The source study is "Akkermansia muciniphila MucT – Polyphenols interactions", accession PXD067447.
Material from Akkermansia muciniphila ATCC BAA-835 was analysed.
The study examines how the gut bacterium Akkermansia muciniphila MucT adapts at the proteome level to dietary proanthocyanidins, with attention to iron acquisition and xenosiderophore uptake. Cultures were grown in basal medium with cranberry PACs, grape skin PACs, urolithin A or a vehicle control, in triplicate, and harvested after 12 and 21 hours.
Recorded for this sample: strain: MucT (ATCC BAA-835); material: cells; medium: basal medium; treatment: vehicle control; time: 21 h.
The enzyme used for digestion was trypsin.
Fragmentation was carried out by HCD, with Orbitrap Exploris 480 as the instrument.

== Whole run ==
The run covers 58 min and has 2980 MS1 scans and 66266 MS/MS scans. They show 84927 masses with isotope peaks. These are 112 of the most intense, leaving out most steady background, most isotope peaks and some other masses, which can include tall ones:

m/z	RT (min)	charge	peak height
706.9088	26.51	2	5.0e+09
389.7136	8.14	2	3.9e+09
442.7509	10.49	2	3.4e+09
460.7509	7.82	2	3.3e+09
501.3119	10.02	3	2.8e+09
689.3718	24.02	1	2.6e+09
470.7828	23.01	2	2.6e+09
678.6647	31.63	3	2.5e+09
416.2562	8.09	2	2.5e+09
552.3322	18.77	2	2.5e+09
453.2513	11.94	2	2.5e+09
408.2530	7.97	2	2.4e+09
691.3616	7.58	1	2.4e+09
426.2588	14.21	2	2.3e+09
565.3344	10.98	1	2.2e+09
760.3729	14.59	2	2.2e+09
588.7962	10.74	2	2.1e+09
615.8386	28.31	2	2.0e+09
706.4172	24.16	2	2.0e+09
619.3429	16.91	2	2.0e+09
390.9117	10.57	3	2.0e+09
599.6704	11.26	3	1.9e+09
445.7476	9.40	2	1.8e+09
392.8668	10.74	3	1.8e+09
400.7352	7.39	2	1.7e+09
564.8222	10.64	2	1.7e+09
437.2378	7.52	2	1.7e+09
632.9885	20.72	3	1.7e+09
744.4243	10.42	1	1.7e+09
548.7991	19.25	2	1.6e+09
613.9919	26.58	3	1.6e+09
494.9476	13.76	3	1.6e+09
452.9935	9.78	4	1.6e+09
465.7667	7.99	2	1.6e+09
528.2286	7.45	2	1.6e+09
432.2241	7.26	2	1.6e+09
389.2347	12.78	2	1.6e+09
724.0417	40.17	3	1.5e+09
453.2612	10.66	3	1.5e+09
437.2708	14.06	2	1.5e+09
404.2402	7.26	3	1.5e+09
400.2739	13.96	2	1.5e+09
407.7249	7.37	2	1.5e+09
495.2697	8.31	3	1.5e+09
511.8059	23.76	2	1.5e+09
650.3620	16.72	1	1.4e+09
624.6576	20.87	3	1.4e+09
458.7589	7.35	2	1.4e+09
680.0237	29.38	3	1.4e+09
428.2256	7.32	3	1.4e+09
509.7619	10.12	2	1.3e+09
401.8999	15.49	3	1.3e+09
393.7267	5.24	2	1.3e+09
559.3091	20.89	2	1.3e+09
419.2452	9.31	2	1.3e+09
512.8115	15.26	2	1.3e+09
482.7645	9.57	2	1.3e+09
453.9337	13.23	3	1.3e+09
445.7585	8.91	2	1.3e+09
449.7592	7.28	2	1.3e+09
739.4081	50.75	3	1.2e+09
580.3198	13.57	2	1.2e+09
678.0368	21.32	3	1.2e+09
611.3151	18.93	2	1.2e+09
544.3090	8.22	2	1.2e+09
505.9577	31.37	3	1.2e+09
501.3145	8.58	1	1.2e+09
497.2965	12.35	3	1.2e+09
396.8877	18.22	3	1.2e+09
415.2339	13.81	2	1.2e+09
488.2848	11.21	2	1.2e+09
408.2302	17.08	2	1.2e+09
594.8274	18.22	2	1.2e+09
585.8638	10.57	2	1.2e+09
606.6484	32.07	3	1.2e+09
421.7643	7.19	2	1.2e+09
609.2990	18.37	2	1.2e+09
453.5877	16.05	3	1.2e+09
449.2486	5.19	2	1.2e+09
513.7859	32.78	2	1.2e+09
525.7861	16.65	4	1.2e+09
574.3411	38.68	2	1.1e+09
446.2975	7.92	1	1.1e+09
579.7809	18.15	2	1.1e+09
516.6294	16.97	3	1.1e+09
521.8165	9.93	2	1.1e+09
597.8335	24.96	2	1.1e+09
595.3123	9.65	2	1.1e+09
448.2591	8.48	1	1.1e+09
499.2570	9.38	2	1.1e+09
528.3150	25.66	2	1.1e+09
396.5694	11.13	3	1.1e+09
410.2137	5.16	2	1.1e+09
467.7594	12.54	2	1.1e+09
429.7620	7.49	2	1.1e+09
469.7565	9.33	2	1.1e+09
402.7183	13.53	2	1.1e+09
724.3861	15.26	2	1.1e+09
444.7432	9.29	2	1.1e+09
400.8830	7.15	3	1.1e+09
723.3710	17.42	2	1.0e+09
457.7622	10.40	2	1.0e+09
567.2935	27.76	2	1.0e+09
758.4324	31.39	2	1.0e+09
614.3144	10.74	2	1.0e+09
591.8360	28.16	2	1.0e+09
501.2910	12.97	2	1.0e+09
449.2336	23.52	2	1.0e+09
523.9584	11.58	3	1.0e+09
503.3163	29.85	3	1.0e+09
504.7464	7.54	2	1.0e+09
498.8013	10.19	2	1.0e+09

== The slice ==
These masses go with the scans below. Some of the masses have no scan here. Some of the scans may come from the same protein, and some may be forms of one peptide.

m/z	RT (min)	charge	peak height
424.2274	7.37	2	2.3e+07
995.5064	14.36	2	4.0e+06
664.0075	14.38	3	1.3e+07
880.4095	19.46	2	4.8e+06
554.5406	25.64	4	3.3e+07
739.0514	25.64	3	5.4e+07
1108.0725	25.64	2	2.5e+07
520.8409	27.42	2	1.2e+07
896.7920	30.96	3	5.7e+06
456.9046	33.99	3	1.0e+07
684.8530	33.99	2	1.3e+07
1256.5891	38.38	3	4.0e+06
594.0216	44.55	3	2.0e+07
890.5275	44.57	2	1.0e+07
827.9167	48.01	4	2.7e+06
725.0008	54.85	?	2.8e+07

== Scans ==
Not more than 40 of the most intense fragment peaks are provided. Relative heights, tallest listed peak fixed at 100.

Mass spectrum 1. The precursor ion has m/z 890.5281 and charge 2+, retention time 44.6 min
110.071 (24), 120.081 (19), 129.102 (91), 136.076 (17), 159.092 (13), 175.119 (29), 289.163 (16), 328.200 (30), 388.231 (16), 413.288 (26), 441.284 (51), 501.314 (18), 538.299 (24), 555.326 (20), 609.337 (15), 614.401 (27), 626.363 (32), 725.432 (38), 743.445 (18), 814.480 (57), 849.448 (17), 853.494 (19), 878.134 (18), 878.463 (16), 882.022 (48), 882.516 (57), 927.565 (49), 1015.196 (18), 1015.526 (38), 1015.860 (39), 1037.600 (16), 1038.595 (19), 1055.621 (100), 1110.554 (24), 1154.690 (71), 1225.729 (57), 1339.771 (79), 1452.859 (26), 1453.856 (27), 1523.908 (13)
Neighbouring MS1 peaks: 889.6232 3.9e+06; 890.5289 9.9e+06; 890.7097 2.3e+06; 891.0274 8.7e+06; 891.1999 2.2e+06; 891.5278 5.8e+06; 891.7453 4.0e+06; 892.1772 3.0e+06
Assignment: KGAALNAVQIAELLVNR, probability 99%
Peak identities:
| m/z | ion |
|---|---|
| 1055.621 | y9 |
| 1339.771 | y12 |
| 1154.690 | y10 |
| 814.480 | y7 |
| 1225.729 | y11 |
| 882.516 | parent-NH3(2+) isotope |
| 441.284 | b5 |
| 927.565 | y8 |
| 882.022 | parent-NH3(2+) |
| 725.432 | b8 |
| 626.363 | b7 |
| 328.200 | b4 |
| 175.119 | y1 |
| 1453.856 | y13 isotope |
| 614.401 | y5 |
| 1452.859 | y13 |
| 413.288 | a5 |
| 538.299 | b6-NH3 |
| 555.326 | b6 |
| 853.494 | b9 |
| 1038.595 | y9-NH3 |
| 501.314 | y4 |
| 743.445 | y6 |
| 388.231 | y3 |
| 289.163 | y2 |
| 609.337 | b7-NH3 |
| 1523.908 | y14 |

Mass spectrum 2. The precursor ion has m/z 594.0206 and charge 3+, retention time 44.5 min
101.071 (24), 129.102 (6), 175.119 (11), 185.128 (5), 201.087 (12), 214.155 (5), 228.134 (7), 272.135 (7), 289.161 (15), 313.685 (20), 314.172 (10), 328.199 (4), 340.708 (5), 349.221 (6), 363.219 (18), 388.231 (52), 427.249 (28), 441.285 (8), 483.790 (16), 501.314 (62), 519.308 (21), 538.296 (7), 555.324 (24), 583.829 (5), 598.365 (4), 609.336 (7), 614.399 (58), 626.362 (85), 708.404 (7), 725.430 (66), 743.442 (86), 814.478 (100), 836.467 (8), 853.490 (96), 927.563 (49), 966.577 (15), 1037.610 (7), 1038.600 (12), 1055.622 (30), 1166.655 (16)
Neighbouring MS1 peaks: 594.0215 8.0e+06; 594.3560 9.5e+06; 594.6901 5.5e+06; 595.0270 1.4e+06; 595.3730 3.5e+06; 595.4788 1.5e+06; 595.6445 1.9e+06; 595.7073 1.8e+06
Same neutral mass as scan 1, at another charge and at about the same time. The peaks in common include that scan's y2, y3, y4, y5, y6, y7, y8 and y9.
Assignment: KGAALNAVQIAELLVNR, probability 99%
Peak identities:
| m/z | ion |
|---|---|
| 814.478 | y7 |
| 853.490 | b9 |
| 743.442 | y6 |
| 626.362 | b7 |
| 725.430 | b8 |
| 501.314 | y4 |
| 614.399 | y5 |
| 388.231 | y3 |
| 927.563 | y8 |
| 1055.622 | y9 |
| 427.249 | b9(2+) |
| 555.324 | b6 |
| 101.071 | Imm-Q |
| 519.308 | b11(2+) |
| 313.685 | b7(2+) |
| 363.219 | b8(2+) |
| 1166.655 | b12 |
| 483.790 | b10(2+) |
| 966.577 | b10 |
| 289.161 | y2 |
| 201.087 | internal AE |
| 1038.600 | y9-NH3 |
| 175.119 | y1 |
| 314.172 | internal IAE |
| 441.285 | b5 |
| 836.467 | b9-NH3 |
| 228.134 | internal LN |
| 538.296 | b6-NH3 |
| 609.336 | b7-NH3 |
| 1037.610 | b11 |
| 272.135 | y2-NH3 |
| 708.404 | b8-NH3 |
| 583.829 | b12(2+) |
| 185.128 | internal AL |
| 598.365 | a7 |
| 328.199 | b4 |

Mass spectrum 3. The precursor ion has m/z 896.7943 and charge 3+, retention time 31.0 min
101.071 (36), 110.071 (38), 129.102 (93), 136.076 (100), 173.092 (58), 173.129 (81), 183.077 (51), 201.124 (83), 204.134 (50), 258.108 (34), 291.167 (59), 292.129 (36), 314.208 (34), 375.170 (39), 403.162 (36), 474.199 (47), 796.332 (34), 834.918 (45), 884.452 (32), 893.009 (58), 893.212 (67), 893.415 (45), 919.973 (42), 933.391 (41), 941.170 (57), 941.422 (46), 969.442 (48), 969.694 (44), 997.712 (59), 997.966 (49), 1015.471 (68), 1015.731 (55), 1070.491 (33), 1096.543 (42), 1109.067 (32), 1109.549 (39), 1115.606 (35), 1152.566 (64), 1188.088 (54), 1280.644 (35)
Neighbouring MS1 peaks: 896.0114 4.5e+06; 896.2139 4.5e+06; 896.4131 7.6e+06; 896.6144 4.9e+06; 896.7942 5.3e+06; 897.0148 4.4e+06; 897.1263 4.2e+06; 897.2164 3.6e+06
Assignment: TVIASSYQAVSGSGQHGIAELETQVR, probability 90%
Peak identities:
| m/z | ion |
|---|---|
| 136.076 | Imm-Y |
| 201.124 | b2 |
| 173.129 | a2 |
| 1152.566 | y22(2+) |
| 1188.088 | y23(2+) |
| 834.918 | y16(2+) |
| 919.973 | y18(2+) |
| 110.071 | Imm-H |
| 101.071 | Imm-Q |
| 1115.606 | y10 |
| 314.208 | b3 |
| 884.452 | y17(2+) |

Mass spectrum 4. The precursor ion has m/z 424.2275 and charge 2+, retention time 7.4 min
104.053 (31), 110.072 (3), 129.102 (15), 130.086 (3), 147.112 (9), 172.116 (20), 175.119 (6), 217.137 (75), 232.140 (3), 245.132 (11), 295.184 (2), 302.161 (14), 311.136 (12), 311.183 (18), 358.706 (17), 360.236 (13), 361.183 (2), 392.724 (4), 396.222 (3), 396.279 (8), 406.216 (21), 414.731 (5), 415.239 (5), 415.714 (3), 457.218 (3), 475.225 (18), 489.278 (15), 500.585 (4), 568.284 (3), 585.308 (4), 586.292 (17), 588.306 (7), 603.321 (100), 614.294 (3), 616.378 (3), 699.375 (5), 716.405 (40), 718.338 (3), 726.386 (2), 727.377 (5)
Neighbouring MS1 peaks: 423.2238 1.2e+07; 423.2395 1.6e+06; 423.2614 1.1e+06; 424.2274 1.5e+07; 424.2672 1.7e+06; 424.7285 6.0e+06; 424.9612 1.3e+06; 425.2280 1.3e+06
Assignment: MLNEGRK, probability 99%
Peak identities:
| m/z | ion |
|---|---|
| 603.321 | y5 |
| 217.137 | a2 |
| 716.405 | y6 |
| 104.053 | Imm-M |
| 586.292 | y5-NH3 |
| 358.706 | y6(2+) |
| 489.278 | y4 |
| 129.102 | y1-H2O |
| 302.161 | y5(2+) |
| 360.236 | y3 |
| 245.132 | b2 |
| 147.112 | y1 |
| 699.375 | y6-NH3 |
| 585.308 | y5-H2O |
| 457.218 | internal NEGR |
| 130.086 | y1-NH3 |
| 415.714 | parent-NH3(2+) |

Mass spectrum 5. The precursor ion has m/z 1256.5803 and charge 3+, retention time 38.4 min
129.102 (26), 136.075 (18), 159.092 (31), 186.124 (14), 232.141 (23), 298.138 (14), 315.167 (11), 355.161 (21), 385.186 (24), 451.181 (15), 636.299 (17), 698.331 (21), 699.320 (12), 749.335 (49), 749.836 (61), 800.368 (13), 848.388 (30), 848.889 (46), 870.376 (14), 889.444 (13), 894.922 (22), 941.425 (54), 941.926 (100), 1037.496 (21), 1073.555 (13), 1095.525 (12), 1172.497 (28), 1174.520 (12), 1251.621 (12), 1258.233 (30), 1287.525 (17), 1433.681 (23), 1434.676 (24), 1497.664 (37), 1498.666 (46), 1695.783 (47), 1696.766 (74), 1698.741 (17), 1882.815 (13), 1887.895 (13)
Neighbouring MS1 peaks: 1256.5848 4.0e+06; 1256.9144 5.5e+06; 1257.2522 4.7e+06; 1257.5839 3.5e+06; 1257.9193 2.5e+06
Assignment: SAYEGKPGVALMDNPAEGVWPTPLDSTNGDTCYVGR, probability 90%
Peak identities:
| m/z | ion |
|---|---|
| 941.926 | y17(2+) isotope |
| 749.836 | y14(2+) isotope |
| 941.425 | y17(2+) |
| 749.335 | y14(2+) |
| 1695.783 | y16 |
| 848.889 | y16(2+) isotope |
| 1498.666 | y14 isotope |
| 1497.664 | y14 |
| 159.092 | Imm-W |
| 848.388 | y16(2+) |
| 1172.497 | y11 |
| 1434.676 | b14 isotope |
| 385.186 | internal WPT |
| 232.141 | y2 |
| 1433.681 | b14 |
| 355.161 | internal PAEG |
| 698.331 | y6 |
| 136.075 | Imm-Y |
| 1287.525 | y12 |
| 636.299 | b6 |
| 451.181 | b4 |
| 870.376 | y8 |
| 186.124 | internal GK |
| 298.138 | internal PAE |
| 889.444 | b9 |
| 1073.555 | b11 |
| 315.167 | internal EGK |

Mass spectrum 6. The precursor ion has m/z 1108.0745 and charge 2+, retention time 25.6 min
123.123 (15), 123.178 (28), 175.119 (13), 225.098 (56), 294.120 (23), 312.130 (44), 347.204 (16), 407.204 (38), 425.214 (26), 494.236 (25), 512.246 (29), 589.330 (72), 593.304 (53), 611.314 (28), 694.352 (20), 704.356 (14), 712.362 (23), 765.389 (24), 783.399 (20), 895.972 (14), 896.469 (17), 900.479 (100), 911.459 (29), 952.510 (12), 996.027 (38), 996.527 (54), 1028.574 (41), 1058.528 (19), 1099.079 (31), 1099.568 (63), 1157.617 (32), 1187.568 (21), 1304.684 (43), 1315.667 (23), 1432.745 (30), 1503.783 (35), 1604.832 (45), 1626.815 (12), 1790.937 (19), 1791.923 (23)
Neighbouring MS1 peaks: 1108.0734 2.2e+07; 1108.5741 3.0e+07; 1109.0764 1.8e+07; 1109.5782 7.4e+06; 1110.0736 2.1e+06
Assignment: SHSISVTAQFEKPVDLETAR, probability 99%
Peak identities:
| m/z | ion |
|---|---|
| 900.479 | y8 |
| 589.330 | y5 |
| 1099.568 | parent-NH3(2+) |
| 225.098 | b2 |
| 996.527 | y18(2+) isotope |
| 593.304 | b6-H2O |
| 1604.832 | y14 |
| 312.130 | b3 |
| 1304.684 | y11 |
| 1028.574 | y9 |
| 996.027 | y18(2+) |
| 407.204 | b4-H2O |
| 1503.783 | y13 |
| 1157.617 | y10 |
| 1432.745 | y12 |
| 911.459 | b9 |
| 512.246 | b5 |
| 611.314 | b6 |
| 425.214 | b4 |
| 494.236 | b5-H2O |
| 765.389 | b8-H2O |
| 294.120 | b3-H2O |
| 1315.667 | b12 |
| 712.362 | b7 |
| 1187.568 | b11 |
| 783.399 | b8 |
| 694.352 | b7-H2O |
| 1790.937 | y16 |
| 1058.528 | b10 |
| 896.469 | y16(2+) isotope |
| 347.204 | y3 |
| 895.972 | y16(2+) |
| 704.356 | y6 |
| 175.119 | y1 |
| 952.510 | y17(2+) |
| 1626.815 | b15 |

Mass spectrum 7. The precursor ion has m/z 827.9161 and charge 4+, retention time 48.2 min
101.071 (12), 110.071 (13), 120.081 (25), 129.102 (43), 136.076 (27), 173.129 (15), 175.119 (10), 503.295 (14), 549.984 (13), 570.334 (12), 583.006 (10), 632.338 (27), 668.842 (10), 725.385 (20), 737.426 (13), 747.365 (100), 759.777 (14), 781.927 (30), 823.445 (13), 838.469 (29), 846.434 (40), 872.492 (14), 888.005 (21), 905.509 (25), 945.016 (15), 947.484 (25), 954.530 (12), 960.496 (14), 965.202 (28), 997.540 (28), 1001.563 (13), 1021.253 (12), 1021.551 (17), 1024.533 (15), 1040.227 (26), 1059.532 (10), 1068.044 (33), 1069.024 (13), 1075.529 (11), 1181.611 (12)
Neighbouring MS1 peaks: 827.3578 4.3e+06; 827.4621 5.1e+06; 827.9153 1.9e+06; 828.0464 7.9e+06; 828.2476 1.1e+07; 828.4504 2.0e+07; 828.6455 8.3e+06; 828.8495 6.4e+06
Assignment: no reliable match

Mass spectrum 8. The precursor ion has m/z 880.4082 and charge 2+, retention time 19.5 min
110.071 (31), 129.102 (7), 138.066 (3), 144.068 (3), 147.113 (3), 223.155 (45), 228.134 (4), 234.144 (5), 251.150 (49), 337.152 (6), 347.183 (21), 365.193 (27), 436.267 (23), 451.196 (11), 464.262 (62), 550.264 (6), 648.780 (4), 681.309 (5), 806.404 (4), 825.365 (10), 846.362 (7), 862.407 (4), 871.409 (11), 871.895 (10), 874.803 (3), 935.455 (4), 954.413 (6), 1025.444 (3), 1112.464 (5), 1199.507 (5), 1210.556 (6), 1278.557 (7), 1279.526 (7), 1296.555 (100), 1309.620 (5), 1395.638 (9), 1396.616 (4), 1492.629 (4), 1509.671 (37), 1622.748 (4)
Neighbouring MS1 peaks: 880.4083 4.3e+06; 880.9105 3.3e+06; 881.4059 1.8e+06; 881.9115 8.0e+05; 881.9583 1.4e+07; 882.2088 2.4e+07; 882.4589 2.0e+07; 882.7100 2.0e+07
Assignment: HINVPSSAEGSMVNCSK, probability 99%
Peak identities:
| m/z | ion |
|---|---|
| 1296.555 | y13 |
| 464.262 | b4 |
| 251.150 | b2 |
| 223.155 | a2 |
| 1509.671 | y15 |
| 110.071 | Imm-H |
| 365.193 | b3 |
| 436.267 | a4 |
| 347.183 | b3-H2O |
| 451.196 | y4 |
| 871.409 | parent-H2O(2+) |
| 871.895 | parent-NH3(2+) |
| 825.365 | y8 |
| 1395.638 | y14 |
| 129.102 | y1-H2O |
| 1279.526 | y13-NH3 |
| 1278.557 | y13-H2O |
| 550.264 | y5 |
| 337.152 | y3 |
| 1210.556 | b12 |
| 954.413 | y9 |
| 1112.464 | y11 |
| 1199.507 | y12 |
| 1309.620 | b13 |
| 681.309 | y6 |
| 234.144 | y2 |
| 935.455 | b9 |
| 1492.629 | y15-NH3 |
| 648.780 | y13(2+) |
| 1622.748 | y16 |
| 806.404 | b8 |
| 228.134 | internal IN |
| 1025.444 | y10 |
| 147.113 | y1 |

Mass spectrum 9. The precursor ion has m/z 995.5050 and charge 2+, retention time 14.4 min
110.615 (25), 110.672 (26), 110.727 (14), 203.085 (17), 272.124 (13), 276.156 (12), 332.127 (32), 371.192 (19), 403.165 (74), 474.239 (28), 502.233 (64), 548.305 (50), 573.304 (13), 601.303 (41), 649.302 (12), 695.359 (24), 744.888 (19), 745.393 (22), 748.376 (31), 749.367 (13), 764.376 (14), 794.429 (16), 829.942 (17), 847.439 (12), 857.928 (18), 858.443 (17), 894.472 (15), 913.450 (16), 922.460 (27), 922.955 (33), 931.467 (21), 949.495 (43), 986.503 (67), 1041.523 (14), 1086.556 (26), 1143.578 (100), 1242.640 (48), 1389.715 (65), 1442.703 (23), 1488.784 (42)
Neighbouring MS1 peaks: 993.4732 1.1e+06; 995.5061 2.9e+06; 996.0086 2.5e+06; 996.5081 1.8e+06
Assignment: MAEAVVFVGHGKTDGSKEK, probability 99%
Peak identities:
| m/z | ion |
|---|---|
| 1143.578 | y11 |
| 403.165 | b4 |
| 986.503 | parent-H2O(2+) |
| 1389.715 | y13 |
| 502.233 | b5 |
| 548.305 | y5 |
| 1242.640 | y12 |
| 949.495 | y9 |
| 1488.784 | y14 |
| 601.303 | b6 |
| 922.955 | b18(2+) isotope |
| 332.127 | b3 |
| 748.376 | b7 |
| 474.239 | a5 |
| 922.460 | b18(2+) |
| 1086.556 | y10 |
| 695.359 | y13(2+) |
| 1442.703 | b14 |
| 745.393 | y14(2+) isotope |
| 371.192 | internal AEAV |
| 744.888 | y14(2+) |
| 857.928 | b17(2+) |
| 829.942 | y16(2+) |
| 203.085 | b2 |
| 913.450 | b18-H2O(2+) |
| 794.429 | y15(2+) |
| 894.472 | y17(2+) |
| 1041.523 | b10 |
| 764.376 | y7 |
| 272.124 | internal AEA |
| 573.304 | a6 |
| 276.156 | y2 |
| 847.439 | b8 |

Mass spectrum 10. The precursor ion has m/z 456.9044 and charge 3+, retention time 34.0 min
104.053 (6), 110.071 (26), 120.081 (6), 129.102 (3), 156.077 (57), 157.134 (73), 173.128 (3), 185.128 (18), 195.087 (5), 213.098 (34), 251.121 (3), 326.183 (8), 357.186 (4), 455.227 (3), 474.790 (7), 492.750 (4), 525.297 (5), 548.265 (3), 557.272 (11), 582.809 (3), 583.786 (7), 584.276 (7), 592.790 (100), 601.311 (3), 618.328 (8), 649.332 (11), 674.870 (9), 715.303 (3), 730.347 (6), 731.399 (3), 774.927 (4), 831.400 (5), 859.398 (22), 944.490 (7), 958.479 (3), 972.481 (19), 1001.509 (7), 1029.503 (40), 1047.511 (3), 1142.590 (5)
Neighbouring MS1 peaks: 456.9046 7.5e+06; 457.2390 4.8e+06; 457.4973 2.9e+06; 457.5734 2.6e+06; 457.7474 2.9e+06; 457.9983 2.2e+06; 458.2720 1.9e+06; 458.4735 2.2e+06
Assignment: ALAERIMEELGH, probability 99%
Peak identities:
| m/z | ion |
|---|---|
| 592.790 | y10(2+) |
| 157.134 | a2 |
| 156.077 | y1 |
| 213.098 | y2 |
| 110.071 | Imm-H |
| 185.128 | b2 |
| 557.272 | y9(2+) |
| 649.332 | y11(2+) |
| 326.183 | y3 |
| 583.786 | y10-H2O(2+) |
| 104.053 | Imm-M |
| 195.087 | y2-H2O |
| 492.750 | y8(2+) |
| 357.186 | internal AER |
| 715.303 | y6 |
| 455.227 | y4 |
| 548.265 | y9-H2O(2+) |

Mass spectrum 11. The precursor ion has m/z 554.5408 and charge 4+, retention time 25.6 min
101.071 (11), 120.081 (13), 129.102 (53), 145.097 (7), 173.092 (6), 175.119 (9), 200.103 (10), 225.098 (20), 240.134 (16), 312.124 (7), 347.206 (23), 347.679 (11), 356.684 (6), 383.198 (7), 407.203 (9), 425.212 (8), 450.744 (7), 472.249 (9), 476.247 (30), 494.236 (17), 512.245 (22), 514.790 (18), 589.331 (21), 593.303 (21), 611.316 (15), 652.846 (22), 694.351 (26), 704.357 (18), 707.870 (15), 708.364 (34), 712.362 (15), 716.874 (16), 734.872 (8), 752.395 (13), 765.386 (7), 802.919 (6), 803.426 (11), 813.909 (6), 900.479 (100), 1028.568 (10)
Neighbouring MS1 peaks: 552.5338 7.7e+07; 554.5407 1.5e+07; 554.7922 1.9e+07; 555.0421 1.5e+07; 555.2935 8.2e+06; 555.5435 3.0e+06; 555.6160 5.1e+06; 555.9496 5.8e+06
Same neutral mass as scan 6, at another charge and at about the same time. Shared peaks include scan 6's b6, b7, y1, y3, y5, y6, y8 and y9.
Assignment: SHSISVTAQFEKPVDLETAR, probability 99%
Peak identities:
| m/z | ion |
|---|---|
| 900.479 | y8 |
| 708.364 | y12-NH3(2+) |
| 476.247 | y4 |
| 694.351 | b7-H2O |
| 347.206 | y3 |
| 512.245 | b5 |
| 652.846 | y11(2+) |
| 589.331 | y5 |
| 593.303 | b6-H2O |
| 225.098 | b2 |
| 704.357 | y6 |
| 514.790 | y9(2+) |
| 494.236 | b5-H2O |
| 716.874 | y12(2+) |
| 712.362 | b7 |
| 611.316 | b6 |
| 707.870 | y12-H2O(2+) |
| 752.395 | y13(2+) |
| 120.081 | Imm-F |
| 803.426 | y7 |
| 347.679 | b7-H2O(2+) |
| 101.071 | Imm-Q |
| 200.103 | internal AQ |
| 1028.568 | y9 |
| 407.203 | b4-H2O |
| 175.119 | y1 |
| 425.212 | b4 |
| 383.198 | b8-H2O(2+) |
| 450.744 | y8(2+) |
| 765.386 | b8-H2O |
| 145.097 | internal TA-CO |
| 813.909 | b15(2+) |
| 802.919 | y14(2+) |
| 173.092 | internal TA |
| 356.684 | b7(2+) |

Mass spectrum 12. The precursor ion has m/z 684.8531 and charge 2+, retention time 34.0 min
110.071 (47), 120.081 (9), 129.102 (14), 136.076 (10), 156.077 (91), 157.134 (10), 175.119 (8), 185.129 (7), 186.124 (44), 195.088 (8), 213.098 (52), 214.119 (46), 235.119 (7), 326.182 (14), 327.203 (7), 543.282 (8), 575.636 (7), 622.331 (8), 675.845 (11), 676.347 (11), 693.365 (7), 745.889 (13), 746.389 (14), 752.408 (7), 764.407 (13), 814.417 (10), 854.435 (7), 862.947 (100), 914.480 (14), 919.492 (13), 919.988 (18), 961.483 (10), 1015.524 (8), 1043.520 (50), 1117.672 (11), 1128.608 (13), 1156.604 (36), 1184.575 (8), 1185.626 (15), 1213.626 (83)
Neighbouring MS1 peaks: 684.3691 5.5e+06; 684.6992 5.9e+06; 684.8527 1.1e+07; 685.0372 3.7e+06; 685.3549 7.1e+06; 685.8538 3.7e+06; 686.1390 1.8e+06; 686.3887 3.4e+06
Same neutral mass as scan 10, in a different charge state and at about the same time. Recurring here: scan 10's b2, y1, y2 and y3.
Assignment: ALAERIMEELGH, probability 90%
Peak identities:
| m/z | ion |
|---|---|
| 156.077 | y1 |
| 1213.626 | b11 |
| 213.098 | y2 |
| 1043.520 | b9 |
| 110.071 | Imm-H |
| 1156.604 | b10 |
| 1185.626 | a11 |
| 326.182 | y3 |
| 914.480 | b8 |
| 1128.608 | a10 |
| 676.347 | parent-H2O(2+) isotope |
| 675.845 | parent-H2O(2+) |
| 157.134 | a2 |
| 1015.524 | a9 |
| 1184.575 | y10 |
| 195.088 | y2-H2O |
| 185.129 | b2 |

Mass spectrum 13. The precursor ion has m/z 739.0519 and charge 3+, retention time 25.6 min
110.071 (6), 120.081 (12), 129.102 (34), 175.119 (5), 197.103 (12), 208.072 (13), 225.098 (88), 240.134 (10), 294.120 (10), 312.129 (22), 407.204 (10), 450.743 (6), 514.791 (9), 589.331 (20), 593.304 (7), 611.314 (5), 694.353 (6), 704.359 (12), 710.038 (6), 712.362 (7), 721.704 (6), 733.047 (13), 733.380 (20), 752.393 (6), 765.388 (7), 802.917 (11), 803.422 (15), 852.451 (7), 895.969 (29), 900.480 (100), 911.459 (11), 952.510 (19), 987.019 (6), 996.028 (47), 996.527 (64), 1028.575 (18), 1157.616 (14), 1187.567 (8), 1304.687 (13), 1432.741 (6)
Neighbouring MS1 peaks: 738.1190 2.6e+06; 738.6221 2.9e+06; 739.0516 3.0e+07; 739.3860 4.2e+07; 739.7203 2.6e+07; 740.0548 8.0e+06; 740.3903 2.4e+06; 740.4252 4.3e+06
Same neutral mass as scan 11, at another charge and at about the same time. Shared peaks include that scan's y6, y7, y8, y8(2+), y9, y9(2+), y13(2+) and y14(2+).
Assignment: SHSISVTAQFEKPVDLETAR, probability 99%
Peak identities:
| m/z | ion |
|---|---|
| 900.480 | y8 |
| 225.098 | b2 |
| 996.527 | y18(2+) isotope |
| 996.028 | y18(2+) |
| 895.969 | y16(2+) |
| 312.129 | b3 |
| 733.380 | parent-NH3(3+) |
| 589.331 | y5 |
| 952.510 | y17(2+) |
| 1028.575 | y9 |
| 803.422 | y7 |
| 1157.616 | y10 |
| 1304.687 | y11 |
| 733.047 | parent-H2O(3+) |
| 197.103 | a2 |
| 120.081 | Imm-F |
| 704.359 | y6 |
| 802.917 | y14(2+) |
| 911.459 | b9 |
| 294.120 | b3-H2O |
| 407.204 | b4-H2O |
| 514.791 | y9(2+) |
| 1187.567 | b11 |
| 593.304 | b6-H2O |
| 852.451 | y15(2+) |
| 765.388 | b8-H2O |
| 712.362 | b7 |
| 710.038 | y19(3+) |
| 450.743 | y8(2+) |
| 694.353 | b7-H2O |
| 752.393 | y13(2+) |
| 987.019 | y18-H2O(2+) |
| 110.071 | Imm-H |
| 1432.741 | y12 |
| 175.119 | y1 |
| 611.314 | b6 |

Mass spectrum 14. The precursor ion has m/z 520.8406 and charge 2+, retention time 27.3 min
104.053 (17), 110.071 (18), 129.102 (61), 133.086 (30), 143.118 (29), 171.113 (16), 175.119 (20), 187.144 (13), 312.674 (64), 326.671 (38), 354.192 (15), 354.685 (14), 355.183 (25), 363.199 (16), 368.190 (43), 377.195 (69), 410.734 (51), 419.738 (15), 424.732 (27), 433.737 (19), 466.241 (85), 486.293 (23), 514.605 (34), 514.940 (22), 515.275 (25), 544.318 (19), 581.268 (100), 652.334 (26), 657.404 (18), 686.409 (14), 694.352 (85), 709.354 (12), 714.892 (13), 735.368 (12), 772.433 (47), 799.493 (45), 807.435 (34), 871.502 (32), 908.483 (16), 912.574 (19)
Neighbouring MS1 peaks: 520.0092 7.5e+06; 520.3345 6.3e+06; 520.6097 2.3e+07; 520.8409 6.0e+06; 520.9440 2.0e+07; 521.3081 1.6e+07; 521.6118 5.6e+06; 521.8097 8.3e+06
Assignment: KILSLPELK, probability 90%
Peak identities:
| m/z | ion |
|---|---|
| 129.102 | y1-H2O |
| 799.493 | y7 |
| 486.293 | y4 |
| 912.574 | y8 |
| 686.409 | y6 |
Probable second peptide in the scan: MNRLHTLIDGFSR (3+, m/z 520.61): y1 175.119, y4 466.241, b4 515.275, y5 581.268, b5 652.334, y6 694.352, y7 807.435, y8 908.483

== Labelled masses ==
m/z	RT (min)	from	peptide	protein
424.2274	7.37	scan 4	MLNEGRK	asd
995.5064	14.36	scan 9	MAEAVVFVGHGKTDGSKEK	Inositol-1-monophosphatase (B2URI2)
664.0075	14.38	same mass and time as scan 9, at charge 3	MAEAVVFVGHGKTDGSKEK	Inositol-1-monophosphatase (B2URI2)
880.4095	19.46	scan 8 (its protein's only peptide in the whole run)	HINVPSSAEGSMVNCSK	HEAT repeat domain-containing protein (A0AAP8NM00) (rests on one peptide)
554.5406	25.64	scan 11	SHSISVTAQFEKPVDLETAR	asd
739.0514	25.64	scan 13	SHSISVTAQFEKPVDLETAR	asd
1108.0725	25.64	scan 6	SHSISVTAQFEKPVDLETAR	asd
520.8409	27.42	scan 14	KILSLPELK	asd
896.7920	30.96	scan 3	TVIASSYQAVSGSGQHGIAELETQVR	asd
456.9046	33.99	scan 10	ALAERIMEELGH	miaA
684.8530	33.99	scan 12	ALAERIMEELGH	miaA
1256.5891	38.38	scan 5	SAYEGKPGVALMDNPAEGVWPTPLDSTNGDTCYVGR	asd
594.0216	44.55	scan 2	KGAALNAVQIAELLVNR	asd
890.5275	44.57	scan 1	KGAALNAVQIAELLVNR	asd
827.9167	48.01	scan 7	no label	-
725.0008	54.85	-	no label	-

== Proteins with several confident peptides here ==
- Scans 1, 2, 3, 4, 5, 6, 11, 13 and 14: 6 peptides of Aspartate-semialdehyde dehydrogenase (asd, B2URK5). These scans cover residues 151-176, 216-230, 243-298 and 320-336 of its 336 residues.